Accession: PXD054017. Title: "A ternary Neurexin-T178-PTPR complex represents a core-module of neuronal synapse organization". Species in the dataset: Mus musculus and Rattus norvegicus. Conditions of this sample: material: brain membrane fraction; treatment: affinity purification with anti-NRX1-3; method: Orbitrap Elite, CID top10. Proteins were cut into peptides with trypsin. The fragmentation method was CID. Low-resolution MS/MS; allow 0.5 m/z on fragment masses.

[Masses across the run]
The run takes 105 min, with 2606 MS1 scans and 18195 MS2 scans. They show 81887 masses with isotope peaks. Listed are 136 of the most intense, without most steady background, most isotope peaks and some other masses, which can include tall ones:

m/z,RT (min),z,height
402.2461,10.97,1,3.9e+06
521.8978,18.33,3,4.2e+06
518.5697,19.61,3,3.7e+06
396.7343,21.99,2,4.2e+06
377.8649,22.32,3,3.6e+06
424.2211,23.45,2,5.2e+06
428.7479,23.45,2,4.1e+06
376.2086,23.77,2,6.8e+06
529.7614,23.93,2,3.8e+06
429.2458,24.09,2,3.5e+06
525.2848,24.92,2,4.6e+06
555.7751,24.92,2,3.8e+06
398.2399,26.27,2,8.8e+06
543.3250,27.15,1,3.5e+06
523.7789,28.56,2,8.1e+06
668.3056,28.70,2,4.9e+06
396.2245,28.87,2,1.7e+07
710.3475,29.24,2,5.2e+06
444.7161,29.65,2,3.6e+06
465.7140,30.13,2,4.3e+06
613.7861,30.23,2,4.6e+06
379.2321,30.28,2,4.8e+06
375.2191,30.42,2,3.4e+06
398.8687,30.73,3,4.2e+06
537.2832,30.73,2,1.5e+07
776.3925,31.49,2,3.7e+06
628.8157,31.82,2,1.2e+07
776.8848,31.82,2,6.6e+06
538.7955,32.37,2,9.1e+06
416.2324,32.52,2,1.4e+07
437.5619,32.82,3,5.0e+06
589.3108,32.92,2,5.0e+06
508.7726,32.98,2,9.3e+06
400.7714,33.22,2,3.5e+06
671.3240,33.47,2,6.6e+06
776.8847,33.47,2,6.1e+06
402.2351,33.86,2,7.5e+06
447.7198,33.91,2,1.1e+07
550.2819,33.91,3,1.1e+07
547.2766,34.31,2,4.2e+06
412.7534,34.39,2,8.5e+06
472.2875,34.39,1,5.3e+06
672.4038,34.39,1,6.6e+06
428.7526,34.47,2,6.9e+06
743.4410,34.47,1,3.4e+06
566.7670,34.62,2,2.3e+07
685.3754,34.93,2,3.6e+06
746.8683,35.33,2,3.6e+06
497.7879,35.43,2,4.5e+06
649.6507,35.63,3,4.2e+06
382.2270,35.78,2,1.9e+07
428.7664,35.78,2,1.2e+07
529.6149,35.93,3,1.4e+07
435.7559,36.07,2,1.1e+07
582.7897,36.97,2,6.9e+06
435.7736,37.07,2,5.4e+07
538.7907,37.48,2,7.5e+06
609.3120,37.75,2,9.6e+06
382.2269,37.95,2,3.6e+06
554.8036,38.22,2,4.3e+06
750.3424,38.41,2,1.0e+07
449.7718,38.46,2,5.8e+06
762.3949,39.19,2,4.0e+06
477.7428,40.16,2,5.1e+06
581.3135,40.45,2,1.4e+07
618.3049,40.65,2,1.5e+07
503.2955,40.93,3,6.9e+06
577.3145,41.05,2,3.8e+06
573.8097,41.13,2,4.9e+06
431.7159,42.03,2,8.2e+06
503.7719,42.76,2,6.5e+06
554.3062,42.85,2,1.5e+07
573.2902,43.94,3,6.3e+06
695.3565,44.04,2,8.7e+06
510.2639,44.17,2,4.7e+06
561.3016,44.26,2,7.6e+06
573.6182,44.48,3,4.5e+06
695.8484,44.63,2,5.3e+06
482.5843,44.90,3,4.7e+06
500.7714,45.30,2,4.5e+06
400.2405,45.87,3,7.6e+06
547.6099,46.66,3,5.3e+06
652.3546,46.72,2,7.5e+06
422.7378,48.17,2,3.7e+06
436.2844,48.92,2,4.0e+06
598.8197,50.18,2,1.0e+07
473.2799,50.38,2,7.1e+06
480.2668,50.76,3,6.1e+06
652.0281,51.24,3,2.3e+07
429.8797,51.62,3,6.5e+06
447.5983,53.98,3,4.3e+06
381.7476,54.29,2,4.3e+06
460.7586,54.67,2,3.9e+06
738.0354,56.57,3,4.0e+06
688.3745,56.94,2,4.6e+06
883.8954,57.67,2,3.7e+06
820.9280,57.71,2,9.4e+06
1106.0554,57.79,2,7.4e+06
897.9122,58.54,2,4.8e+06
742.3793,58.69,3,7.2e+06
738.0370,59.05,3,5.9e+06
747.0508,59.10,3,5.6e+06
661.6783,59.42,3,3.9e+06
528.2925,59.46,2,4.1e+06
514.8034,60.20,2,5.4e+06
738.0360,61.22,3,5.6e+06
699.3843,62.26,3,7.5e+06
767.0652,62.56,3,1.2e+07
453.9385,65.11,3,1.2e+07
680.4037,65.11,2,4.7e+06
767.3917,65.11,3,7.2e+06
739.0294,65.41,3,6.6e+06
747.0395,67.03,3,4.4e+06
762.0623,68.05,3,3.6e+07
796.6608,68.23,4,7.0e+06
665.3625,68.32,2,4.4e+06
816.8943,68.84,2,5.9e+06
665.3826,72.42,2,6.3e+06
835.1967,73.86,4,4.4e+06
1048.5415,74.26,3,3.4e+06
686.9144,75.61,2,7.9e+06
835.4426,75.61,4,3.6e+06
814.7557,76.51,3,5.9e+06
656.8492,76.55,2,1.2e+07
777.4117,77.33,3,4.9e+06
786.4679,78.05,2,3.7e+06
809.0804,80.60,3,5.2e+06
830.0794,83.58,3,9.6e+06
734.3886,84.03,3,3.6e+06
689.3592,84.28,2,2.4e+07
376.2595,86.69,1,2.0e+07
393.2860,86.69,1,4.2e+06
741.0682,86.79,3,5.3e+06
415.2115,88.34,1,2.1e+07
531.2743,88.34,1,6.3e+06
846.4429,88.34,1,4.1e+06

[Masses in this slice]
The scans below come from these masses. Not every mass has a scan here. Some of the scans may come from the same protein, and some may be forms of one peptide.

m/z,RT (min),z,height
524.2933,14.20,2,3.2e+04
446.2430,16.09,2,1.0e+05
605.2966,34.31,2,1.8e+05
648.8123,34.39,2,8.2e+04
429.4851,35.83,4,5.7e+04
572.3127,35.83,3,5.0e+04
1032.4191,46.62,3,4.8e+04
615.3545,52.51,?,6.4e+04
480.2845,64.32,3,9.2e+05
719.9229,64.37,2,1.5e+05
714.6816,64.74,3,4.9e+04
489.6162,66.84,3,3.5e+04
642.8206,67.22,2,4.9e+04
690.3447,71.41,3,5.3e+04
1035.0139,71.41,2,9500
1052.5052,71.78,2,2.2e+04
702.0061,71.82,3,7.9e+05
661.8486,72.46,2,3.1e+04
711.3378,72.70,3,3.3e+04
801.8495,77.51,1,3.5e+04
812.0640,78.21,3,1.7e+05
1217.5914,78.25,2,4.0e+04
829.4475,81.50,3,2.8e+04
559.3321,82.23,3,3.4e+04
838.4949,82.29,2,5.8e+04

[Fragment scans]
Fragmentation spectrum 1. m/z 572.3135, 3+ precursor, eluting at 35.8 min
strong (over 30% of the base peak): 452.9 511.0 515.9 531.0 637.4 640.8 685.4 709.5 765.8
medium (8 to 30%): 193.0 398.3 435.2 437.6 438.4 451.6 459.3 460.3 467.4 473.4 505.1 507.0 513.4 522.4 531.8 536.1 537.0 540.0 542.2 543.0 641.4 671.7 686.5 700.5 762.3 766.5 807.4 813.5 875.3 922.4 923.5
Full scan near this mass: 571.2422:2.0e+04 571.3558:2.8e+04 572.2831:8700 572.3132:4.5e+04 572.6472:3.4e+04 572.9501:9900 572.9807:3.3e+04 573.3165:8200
Peak annotations:
y4+ 459.3
y6+ +LL 685.4
y7+ +Q 813.5
y9++ +QH 540.0
y11++ +SD 640.8
y12++ +H 709.5
y12+++ 473.4
y13++ +L 765.8
y13+++ 511.0
b4+ 435.2
b5+ +S 522.4
b6+ +D 637.4
b9++ +QHQ 515.9
y9-H2O++ 531.0
y12-H2O++ 700.5
b9-H2O++ 507.0
y6+ isotope 686.5
Suggested sequence: ALLHSDQHQLLTNPK
Confidence: 99%

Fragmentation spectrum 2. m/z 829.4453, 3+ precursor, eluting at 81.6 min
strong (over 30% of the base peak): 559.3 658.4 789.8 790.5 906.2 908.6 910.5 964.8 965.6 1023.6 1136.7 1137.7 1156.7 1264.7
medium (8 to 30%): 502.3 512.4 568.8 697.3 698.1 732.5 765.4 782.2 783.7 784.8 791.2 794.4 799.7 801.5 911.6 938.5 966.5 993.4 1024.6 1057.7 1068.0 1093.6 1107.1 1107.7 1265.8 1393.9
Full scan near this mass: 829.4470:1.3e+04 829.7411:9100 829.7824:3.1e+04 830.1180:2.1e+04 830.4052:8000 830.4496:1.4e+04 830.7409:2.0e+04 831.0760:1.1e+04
Peak annotations:
y4+ 502.3
y5+ +G 559.3
y6+ +V 658.4
y8+ +SY 908.6
y9+ +G 965.6
y10+ +Q 1093.6
y13++ +LQE 732.5
b7+ 910.5
b8+ +L 1023.6
b9+ +L 1136.7
b9++ 568.8
b10+ +Q 1264.7
b11+ +E 1393.9
b11++ 697.3
b13++ +QG 789.8
b16++ +SYV 964.8
b17++ +G 993.4
b18++ +E 1057.7
b19++ +V 1107.1
b20++ +V 1156.7
b6-NH3+ 765.4
b15-H2O++ 906.2
b8++ or a4+ 512.4
b7+ isotope 911.6
y9+ isotope 966.5
b8+ isotope 1024.6
b9+ isotope 1137.7
b10+ isotope 1265.8
Suggested sequence: [+27.9949]-LLREELQLLQEQGSYVGEVVR
Confidence: 75%
Close rivals: something else 25%

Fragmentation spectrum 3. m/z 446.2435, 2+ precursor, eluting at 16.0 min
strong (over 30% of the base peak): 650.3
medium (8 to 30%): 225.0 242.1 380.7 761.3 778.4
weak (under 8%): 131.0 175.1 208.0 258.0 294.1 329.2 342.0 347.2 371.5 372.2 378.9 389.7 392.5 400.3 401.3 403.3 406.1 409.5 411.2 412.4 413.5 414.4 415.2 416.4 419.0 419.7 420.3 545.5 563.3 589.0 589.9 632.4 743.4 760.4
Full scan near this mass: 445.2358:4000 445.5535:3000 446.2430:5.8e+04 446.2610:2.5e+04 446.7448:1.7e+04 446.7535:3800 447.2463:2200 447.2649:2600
Peak annotations:
y3+ +SLK 347.2
y5+ +SE 563.3
y6+ +S 650.3
y7+ +Q 778.4
y7++ 389.7
b2+ +IQ 242.1
y7-H2O+ 760.4
y7-NH3+ 761.3
y7-H2O++ 380.7
b2-NH3+ 225.0
Suggested sequence: IQSSESLK
Confidence: 99%

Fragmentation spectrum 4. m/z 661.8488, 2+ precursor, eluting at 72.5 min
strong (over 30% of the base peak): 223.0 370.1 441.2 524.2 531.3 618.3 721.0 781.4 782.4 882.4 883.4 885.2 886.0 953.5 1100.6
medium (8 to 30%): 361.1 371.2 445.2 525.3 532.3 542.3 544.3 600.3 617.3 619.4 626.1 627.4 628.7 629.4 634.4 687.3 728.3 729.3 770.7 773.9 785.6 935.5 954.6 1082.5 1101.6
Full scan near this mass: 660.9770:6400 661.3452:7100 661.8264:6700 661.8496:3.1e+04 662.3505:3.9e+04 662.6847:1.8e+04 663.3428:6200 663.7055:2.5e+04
Peak annotations: no ion series assigned
Suggested sequence: unassigned

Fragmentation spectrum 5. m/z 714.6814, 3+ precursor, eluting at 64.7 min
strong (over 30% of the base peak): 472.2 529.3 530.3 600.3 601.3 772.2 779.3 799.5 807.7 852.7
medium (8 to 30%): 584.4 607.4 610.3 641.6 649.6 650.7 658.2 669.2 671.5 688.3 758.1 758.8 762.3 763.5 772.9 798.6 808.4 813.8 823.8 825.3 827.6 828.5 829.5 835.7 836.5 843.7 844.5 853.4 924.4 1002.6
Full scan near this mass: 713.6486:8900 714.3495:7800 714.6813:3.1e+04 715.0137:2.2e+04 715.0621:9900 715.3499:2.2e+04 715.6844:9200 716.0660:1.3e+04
Peak annotations: no ion series assigned
Suggested sequence: none found

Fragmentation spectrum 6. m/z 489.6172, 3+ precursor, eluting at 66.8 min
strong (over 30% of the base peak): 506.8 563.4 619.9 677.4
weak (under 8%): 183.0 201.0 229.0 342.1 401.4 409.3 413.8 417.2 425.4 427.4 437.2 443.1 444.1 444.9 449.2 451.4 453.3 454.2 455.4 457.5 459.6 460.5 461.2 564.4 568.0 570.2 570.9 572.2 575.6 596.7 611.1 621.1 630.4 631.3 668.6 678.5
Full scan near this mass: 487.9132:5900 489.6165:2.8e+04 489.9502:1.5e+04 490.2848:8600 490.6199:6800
Peak annotations:
y8++ 449.2
y9++ +D 506.8
y10++ +L 563.4
y11++ +I 619.9
y11+++ 413.8
y12++ +D 677.4
b2+ +ID 229.0
b3+ +I 342.1
b4+ +L 455.4
b5+ +D 570.2
a2+ 201.0
Suggested sequence: IDILDS[+27.9949]ALLRPGR
Confidence: 35%
Close rivals: something else 65%

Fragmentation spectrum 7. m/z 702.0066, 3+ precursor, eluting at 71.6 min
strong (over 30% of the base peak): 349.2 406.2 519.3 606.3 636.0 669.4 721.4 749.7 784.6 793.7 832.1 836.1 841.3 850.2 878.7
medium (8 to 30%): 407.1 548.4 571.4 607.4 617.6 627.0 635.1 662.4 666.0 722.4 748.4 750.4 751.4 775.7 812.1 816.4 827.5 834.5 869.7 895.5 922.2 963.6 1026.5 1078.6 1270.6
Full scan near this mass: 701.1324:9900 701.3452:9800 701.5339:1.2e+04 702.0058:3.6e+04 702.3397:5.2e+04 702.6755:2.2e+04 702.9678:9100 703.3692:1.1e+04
Peak annotations:
y3+ +SSR 349.2
y4+ +G 406.2
y5+ +I 519.3
y6+ +S 606.3
y7+ +D 721.4
y8+ +I 834.5
y9+ +E 963.6
y10+ +D 1078.6
b7+ 748.4
b8+ +F 895.5
b9+ +M 1026.5
b10++ +D 571.4
b11+ +E 1270.6
b11++ 636.0
b13++ +ID 749.7
b14++ +S 793.7
b15++ +I 850.2
b16++ +G 878.7
b17++ +S 922.2
y8-H2O+ 816.4
b11-H2O++ 627.0
b14-H2O++ 784.6
b16-H2O++ 869.7
y4+ isotope 407.1
y6+ isotope 607.4
y7+ isotope 722.4
Suggested sequence: EHAPSIIFMDEIDSIGSSR
Confidence: 99%

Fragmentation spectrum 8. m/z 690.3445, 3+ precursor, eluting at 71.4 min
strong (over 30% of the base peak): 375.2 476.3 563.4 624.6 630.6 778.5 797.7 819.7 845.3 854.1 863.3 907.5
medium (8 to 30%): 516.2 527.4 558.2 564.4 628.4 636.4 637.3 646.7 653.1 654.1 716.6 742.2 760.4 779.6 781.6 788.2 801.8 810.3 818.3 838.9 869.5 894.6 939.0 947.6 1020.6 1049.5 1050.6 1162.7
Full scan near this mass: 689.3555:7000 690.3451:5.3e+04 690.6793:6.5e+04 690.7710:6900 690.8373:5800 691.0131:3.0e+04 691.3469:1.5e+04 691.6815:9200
Peak annotations:
y3+ +SLR 375.2
y4+ +T 476.3
y5+ +S 563.4
y7+ +SQ 778.5
y8+ +E 907.5
y9+ +L 1020.6
y15++ 819.7
y16++ +S 863.3
b11+ 1049.5
b12+ +L 1162.7
b13++ +E 646.7
b16++ +SQS 797.7
y7-H2O+ 760.4
y16-H2O++ 854.1
b17-H2O++ 838.9
b19-H2O++ 939.0
b7-H2O+ or y10-H2O++ 558.2
y5+ isotope 564.4
y7+ isotope 779.6
b11+ isotope 1050.6
Suggested sequence: GSSLSGSLC[+57.0215]SLLESQSTSLR
Confidence: 90%

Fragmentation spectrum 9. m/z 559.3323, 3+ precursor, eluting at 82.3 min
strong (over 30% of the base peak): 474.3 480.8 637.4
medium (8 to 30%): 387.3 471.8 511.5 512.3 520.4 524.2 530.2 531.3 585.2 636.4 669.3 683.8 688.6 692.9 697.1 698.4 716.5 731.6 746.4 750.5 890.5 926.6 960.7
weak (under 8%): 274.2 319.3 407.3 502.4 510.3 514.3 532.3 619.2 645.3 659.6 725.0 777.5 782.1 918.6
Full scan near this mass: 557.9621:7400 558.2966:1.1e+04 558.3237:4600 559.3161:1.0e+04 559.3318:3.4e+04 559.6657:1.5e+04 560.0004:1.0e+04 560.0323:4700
Peak annotations:
y2+ +VR 274.2
y3+ +L 387.3
y4+ +S 474.3
y5+ +Y 637.4
y5++ 319.3
y6+ +L 750.5
y8+ +PL 960.7
y8++ 480.8
y13++ 731.6
y14++ +T 782.1
b7+ 716.5
b8++ +P 407.3
b9+ +L 926.6
b10++ +L 520.4
b12++ +YS 645.3
b10-H2O++ 511.5
b12-H2O++ 636.4
a5+ 502.4
y9++ or b5+ 530.2
Suggested sequence: LTMALSVPLLYSLVR
Confidence: 99%

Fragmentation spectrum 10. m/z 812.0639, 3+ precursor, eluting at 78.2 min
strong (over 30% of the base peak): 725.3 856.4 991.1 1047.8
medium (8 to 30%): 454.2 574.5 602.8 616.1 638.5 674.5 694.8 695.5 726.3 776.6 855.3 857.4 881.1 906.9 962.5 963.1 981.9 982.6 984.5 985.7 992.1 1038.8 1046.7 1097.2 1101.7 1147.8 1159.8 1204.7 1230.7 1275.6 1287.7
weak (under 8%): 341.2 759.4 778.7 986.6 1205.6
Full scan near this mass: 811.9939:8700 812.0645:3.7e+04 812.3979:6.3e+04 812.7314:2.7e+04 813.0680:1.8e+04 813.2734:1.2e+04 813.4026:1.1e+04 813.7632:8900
Peak annotations:
y6+ 725.3
y7+ +M 856.4
y8+ +Q 984.5
y9+ +Y 1147.8
y9++ 574.5
y10+ +G 1204.7
y10++ 602.8
y11+ +A 1275.6
y11++ 638.5
y12++ +L 694.8
y15++ +EGW 881.1
y16++ +Y 962.5
y17++ +G 991.1
y18++ +L 1047.8
y19++ +V 1097.2
b4+ 341.2
b5+ +L 454.2
b7+ +GY 674.5
b10+ +EGW 1046.7
b11+ +L 1159.8
b12+ +A 1230.7
b12++ 616.1
b13+ +G 1287.7
y6+ isotope 726.3
y7+ isotope 857.4
y10+ isotope 1205.6
Suggested sequence: GALVLGYEGWLAGYQMNFETSK
Confidence: 99%

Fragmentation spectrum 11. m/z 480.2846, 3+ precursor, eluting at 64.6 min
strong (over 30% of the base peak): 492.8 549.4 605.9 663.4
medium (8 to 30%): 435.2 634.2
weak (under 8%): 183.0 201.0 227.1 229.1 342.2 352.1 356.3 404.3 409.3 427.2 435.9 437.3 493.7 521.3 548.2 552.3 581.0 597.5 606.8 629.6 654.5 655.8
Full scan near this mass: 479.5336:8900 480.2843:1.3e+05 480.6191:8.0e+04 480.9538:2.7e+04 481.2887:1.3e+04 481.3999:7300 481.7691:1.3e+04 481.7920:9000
Peak annotations:
y8++ 435.2
y9++ +D 492.8
y10++ +L 549.4
y11++ +I 605.9
y11+++ 404.3
y12++ +D 663.4
b2+ +ID 229.1
b3+ +I 342.2
y12-H2O++ 654.5
a2+ 201.0
Suggested sequence: IDILDSALLRPGR
Confidence: 99%

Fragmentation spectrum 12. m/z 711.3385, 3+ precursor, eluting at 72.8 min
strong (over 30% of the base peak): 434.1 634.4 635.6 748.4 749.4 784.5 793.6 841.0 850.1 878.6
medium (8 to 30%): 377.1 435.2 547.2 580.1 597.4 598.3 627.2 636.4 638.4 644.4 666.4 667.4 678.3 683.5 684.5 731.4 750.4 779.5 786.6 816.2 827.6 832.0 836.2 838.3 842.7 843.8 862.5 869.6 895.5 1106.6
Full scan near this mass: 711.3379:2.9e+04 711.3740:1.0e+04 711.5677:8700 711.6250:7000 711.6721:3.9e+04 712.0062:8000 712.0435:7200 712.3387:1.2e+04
Peak annotations:
y3+ +SS[+27.9949]R 377.1
y4+ +G 434.1
y5+ +I 547.2
y6+ +S 634.4
y8+ +ID 862.5
y10+ +DE 1106.6
b7+ 748.4
b8+ +F 895.5
b14++ 793.6
b15++ +I 850.1
b16++ +G 878.6
b12-H2O++ 683.5
b14-H2O++ 784.5
b16-H2O++ 869.6
b6+ or b11++ 635.6
y7-H2O+ or b7-NH3+ 731.4
y7+ or y13++ 749.4
Suggested sequence: EHAPSIIFMDEIDSIGSS[+27.9949]R
Confidence: 45%
Close rivals: EHAPSIIFMDEIDSIGS[+27.9949]SR 45%

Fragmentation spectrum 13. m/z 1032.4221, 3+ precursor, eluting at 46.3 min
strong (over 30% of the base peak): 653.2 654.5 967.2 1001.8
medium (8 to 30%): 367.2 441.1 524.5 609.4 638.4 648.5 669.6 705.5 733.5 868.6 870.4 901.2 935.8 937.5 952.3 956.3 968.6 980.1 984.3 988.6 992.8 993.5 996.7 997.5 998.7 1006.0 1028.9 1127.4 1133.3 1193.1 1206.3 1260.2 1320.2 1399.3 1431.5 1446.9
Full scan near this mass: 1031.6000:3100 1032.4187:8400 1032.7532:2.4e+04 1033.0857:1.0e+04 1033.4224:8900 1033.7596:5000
Peak annotations: no ion series assigned
Suggested sequence: none found

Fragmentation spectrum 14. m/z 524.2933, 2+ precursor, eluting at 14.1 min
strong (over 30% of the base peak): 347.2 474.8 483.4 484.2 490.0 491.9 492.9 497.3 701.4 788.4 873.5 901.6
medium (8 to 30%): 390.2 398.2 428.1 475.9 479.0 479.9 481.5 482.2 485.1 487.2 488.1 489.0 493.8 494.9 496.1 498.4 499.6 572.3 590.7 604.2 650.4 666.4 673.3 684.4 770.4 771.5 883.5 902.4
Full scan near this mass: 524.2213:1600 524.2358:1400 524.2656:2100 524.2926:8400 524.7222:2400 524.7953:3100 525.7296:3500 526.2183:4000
Against scan 3, this peptide measures about 156.10 Da heavier. Recurring here: that scan's y3+ and y6+. Moved by the same mass: scan 3's b2+ to 398.2 (b3+ here).
Peak annotations:
y3+ +SLK 347.2
y6+ +SSE 650.4
b3+ +RIQ 398.2
b5+ +SS 572.3
b6+ +E 701.4
b7+ +S 788.4
b8+ +L 901.6
b6-NH3+ 684.4
b7-H2O+ 770.4
b8-H2O+ 883.5
a6+ 673.3
b8+ isotope 902.4
Suggested sequence: RIQSSESLK
Confidence: 99%

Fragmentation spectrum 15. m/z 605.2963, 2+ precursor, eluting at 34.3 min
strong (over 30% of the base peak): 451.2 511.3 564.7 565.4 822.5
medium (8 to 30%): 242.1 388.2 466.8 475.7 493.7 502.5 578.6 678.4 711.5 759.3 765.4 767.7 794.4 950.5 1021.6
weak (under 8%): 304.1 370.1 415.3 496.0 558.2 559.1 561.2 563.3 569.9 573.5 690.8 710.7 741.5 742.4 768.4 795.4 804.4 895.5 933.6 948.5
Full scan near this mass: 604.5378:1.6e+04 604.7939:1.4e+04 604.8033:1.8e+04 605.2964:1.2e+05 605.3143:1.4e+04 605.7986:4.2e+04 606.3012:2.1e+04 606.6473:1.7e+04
Peak annotations:
y2+ +ER 304.1
y3+ +F 451.2
y5+ +NI 678.4
y6+ +S 765.4
y7+ +G 822.5
y8+ +Q 950.5
y8++ 475.7
y9+ +A 1021.6
y9++ 511.3
b4+ 388.2
b8+ 759.3
y7-H2O+ 804.4
y8-NH3+ 933.6
y8-H2O++ 466.8
y9-H2O++ 502.5
b3-H2O+ 242.1
b4-H2O+ 370.1
b8-H2O+ 741.5
Suggested sequence: STAQGSNIFER
Confidence: 99%

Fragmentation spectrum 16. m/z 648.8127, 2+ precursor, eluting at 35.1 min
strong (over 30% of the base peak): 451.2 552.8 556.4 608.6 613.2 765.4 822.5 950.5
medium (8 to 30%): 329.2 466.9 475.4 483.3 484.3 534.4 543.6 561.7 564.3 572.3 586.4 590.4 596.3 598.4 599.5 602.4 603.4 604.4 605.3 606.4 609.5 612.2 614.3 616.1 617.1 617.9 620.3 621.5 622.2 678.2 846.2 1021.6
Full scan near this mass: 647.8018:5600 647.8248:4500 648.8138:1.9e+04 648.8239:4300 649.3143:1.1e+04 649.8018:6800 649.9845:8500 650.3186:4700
Relative to scan 15, the neutral mass is about 87.03 Da heavier. Shared peaks include that scan's y3+, y5+, y6+, y7+, y8+ and y9+. Shifted by that mass: scan 15's b4+ to 475.4 (b5+ here).
Peak annotations:
y3+ +FER 451.2
y4+ +I 564.3
y5+ +N 678.2
y6+ +S 765.4
y7+ +G 822.5
y8+ +Q 950.5
y9+ +A 1021.6
b5+ 475.4
b4-H2O+ 329.2
Suggested sequence: SSTAQGSNIFER
Confidence: 99%

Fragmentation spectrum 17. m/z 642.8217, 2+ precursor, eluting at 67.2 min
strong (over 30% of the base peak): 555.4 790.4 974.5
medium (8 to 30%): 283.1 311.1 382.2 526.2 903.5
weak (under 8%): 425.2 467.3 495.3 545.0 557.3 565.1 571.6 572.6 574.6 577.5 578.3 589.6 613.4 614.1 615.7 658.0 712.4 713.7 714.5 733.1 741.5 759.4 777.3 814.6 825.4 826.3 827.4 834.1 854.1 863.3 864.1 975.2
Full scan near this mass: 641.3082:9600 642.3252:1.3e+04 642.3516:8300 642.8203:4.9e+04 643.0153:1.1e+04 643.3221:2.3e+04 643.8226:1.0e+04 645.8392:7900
Peak annotations:
y3+ +FMK 425.2
y4+ +T 526.2
y6+ +YT 790.4
y7+ +L 903.5
y8+ +A 974.5
b2+ +FY 311.1
b3+ +A 382.2
b4+ +L 495.3
b6+ +YT 759.4
a2+ 283.1
a4+ 467.3
Suggested sequence: FYALYTTFMK
Confidence: 99%

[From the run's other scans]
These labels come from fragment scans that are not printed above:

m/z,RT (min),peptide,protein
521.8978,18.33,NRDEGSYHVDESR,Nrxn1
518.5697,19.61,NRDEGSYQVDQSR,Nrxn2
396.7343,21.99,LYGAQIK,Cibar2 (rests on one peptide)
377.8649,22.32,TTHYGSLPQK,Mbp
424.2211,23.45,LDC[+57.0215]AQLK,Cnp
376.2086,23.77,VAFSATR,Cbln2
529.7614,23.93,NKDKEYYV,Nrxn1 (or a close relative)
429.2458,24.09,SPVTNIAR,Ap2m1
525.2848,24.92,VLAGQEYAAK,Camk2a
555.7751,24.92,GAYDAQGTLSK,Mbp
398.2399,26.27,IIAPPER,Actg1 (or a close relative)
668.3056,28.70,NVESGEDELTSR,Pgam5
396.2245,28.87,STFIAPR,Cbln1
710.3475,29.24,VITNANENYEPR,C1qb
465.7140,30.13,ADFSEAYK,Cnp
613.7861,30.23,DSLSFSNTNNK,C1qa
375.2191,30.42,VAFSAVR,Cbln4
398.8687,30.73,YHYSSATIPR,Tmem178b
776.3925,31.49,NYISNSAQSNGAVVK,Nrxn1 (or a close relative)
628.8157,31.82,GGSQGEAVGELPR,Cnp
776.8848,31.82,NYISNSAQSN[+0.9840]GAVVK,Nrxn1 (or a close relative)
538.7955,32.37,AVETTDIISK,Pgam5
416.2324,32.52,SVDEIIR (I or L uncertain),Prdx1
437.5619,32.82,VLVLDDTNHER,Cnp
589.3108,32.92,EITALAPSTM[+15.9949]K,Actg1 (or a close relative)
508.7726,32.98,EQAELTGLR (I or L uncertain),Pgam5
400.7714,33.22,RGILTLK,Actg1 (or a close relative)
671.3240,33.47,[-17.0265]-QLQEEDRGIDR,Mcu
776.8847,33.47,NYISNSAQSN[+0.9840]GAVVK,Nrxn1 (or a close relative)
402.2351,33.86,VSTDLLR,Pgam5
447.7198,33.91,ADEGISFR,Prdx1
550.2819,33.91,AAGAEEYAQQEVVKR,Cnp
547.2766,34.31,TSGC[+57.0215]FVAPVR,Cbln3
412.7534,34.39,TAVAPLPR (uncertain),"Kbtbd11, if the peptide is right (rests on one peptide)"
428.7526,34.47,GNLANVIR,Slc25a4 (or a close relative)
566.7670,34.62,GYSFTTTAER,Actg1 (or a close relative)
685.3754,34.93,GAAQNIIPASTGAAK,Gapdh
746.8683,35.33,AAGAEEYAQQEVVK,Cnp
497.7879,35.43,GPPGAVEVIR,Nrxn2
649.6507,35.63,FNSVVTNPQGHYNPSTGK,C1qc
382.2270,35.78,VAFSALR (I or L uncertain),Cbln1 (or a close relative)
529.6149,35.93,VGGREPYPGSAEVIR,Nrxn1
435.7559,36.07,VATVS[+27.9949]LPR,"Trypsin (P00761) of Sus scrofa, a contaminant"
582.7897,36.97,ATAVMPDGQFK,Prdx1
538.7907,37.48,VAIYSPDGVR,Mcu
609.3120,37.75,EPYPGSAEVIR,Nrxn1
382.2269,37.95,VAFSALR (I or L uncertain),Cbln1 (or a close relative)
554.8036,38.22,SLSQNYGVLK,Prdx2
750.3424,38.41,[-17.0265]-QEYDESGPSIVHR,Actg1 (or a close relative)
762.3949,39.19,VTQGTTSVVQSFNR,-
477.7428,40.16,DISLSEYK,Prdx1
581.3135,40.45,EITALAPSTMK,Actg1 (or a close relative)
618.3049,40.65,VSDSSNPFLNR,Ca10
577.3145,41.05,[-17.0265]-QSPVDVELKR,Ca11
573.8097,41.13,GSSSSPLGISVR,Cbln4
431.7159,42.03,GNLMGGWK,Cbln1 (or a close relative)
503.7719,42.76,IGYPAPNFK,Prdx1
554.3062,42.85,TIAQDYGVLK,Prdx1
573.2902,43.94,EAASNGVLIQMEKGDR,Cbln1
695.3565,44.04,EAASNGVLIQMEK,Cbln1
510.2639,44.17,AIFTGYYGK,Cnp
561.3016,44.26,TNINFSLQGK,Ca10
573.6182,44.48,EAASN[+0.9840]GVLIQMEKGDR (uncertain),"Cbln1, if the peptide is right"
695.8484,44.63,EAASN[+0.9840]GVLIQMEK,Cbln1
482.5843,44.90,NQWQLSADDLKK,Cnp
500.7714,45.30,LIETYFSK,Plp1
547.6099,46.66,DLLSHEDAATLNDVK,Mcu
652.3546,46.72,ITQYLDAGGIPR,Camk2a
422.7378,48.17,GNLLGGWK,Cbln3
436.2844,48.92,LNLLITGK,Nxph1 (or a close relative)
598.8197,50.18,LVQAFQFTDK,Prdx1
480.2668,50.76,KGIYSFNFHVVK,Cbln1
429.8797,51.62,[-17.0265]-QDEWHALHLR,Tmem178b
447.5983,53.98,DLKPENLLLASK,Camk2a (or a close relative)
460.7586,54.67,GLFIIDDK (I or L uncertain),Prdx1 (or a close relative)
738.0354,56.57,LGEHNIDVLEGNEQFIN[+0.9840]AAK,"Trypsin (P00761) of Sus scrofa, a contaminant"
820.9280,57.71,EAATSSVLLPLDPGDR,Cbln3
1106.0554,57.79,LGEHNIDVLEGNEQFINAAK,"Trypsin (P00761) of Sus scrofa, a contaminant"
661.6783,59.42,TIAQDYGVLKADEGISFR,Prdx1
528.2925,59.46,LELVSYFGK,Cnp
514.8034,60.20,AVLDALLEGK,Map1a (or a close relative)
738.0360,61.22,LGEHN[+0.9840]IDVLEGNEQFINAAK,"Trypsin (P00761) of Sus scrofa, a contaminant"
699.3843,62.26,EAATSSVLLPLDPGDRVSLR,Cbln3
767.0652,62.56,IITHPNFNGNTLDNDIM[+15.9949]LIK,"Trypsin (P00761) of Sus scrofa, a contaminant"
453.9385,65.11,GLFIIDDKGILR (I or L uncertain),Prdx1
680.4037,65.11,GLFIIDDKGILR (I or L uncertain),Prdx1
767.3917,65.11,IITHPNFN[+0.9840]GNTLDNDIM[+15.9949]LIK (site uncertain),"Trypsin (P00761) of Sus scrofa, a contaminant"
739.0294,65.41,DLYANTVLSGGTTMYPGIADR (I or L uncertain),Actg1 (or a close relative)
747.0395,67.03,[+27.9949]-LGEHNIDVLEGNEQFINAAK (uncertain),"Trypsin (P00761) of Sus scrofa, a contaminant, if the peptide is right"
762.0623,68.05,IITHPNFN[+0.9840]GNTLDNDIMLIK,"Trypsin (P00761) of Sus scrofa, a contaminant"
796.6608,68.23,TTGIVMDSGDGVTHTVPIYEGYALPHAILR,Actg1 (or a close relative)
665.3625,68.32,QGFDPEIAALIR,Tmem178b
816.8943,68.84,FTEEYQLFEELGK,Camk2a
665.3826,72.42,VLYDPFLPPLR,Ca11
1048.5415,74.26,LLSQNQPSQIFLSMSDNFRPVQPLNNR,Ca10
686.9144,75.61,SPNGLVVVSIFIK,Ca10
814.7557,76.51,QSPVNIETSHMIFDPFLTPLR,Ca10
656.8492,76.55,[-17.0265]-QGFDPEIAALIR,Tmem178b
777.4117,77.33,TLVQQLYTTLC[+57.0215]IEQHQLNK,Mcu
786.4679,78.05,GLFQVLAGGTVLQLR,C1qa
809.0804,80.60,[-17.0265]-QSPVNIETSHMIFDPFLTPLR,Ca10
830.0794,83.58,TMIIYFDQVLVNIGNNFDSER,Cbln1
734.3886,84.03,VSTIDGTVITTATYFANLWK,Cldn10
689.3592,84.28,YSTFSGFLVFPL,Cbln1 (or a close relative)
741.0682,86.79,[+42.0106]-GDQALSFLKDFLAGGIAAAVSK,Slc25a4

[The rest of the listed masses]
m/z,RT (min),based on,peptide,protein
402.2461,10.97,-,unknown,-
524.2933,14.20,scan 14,RIQSSESLK,RIKEN cDNA D430041D05 gene (A0A2R8VKG2)
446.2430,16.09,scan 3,IQSSESLK,RIKEN cDNA D430041D05 gene (A0A2R8VKG2)
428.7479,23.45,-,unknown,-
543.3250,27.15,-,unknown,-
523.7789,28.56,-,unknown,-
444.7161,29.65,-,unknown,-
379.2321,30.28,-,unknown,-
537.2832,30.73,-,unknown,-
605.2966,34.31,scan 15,STAQGSNIFER,Sdc4
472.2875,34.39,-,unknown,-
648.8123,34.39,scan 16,SSTAQGSNIFER,Sdc4
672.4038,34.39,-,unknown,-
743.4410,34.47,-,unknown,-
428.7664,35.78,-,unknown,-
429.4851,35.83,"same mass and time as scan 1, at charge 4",ALLHSDQHQLLTNPK,Kcnmb4
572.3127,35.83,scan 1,ALLHSDQHQLLTNPK,Kcnmb4
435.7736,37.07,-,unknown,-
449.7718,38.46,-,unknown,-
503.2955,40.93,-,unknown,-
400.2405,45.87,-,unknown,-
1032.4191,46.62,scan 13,unknown,-
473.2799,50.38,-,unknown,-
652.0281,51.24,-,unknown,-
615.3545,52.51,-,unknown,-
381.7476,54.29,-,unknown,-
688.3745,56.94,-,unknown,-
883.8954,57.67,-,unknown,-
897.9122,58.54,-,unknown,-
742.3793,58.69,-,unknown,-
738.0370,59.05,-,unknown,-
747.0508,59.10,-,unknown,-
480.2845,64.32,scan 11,IDILDSALLRPGR,Psmc5
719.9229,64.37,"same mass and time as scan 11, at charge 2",IDILDSALLRPGR,Psmc5
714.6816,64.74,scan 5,unknown,-
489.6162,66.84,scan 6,IDILDS[+27.9949]ALLRPGR (only a guess),"Psmc5, if the peptide is right"
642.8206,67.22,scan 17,FYALYTTFMK,Letmd1
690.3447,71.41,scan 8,GSSLSGSLC[+57.0215]SLLESQSTSLR,Lurap1l
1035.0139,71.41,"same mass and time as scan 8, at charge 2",GSSLSGSLC[+57.0215]SLLESQSTSLR,Lurap1l
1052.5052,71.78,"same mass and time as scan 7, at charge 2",EHAPSIIFMDEIDSIGSSR,Psmc5
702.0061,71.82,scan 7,EHAPSIIFMDEIDSIGSSR,Psmc5
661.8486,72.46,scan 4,unknown,-
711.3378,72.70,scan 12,EHAPSIIFMDEIDSIGSS[+27.9949]R (site uncertain),Psmc5
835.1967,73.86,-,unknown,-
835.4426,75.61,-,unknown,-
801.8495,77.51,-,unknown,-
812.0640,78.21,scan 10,GALVLGYEGWLAGYQMNFETSK,Vdac1
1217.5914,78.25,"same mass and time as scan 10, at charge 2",GALVLGYEGWLAGYQMNFETSK,Vdac1
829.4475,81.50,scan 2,[+27.9949]-LLREELQLLQEQGSYVGEVVR (uncertain),"Psmc5, if the peptide is right"
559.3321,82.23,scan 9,LTMALSVPLLYSLVR,Tmem121b
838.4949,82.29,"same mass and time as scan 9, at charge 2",LTMALSVPLLYSLVR,Tmem121b
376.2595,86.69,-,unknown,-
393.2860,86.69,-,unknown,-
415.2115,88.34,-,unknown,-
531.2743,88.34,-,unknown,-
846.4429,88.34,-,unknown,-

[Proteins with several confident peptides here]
- Scans 3 and 14: 2 peptides of RIKEN cDNA D430041D05 gene (D430041D05Rik, A0A2R8VKG2). These scans cover residues 1090-1098 of its 2099 residues.
- Scans 7, 11 and 12: 2 peptides of 26S proteasome regulatory subunit 8 (Psmc5, P62196). These scans cover residues 240-258 and 298-310 of its 406 residues. Scans 2 and 6 may belong here too.
- Scans 15 and 16: 2 peptides of Syndecan-4 (Sdc4, O35988). These scans cover residues 132-143 of its 198 residues.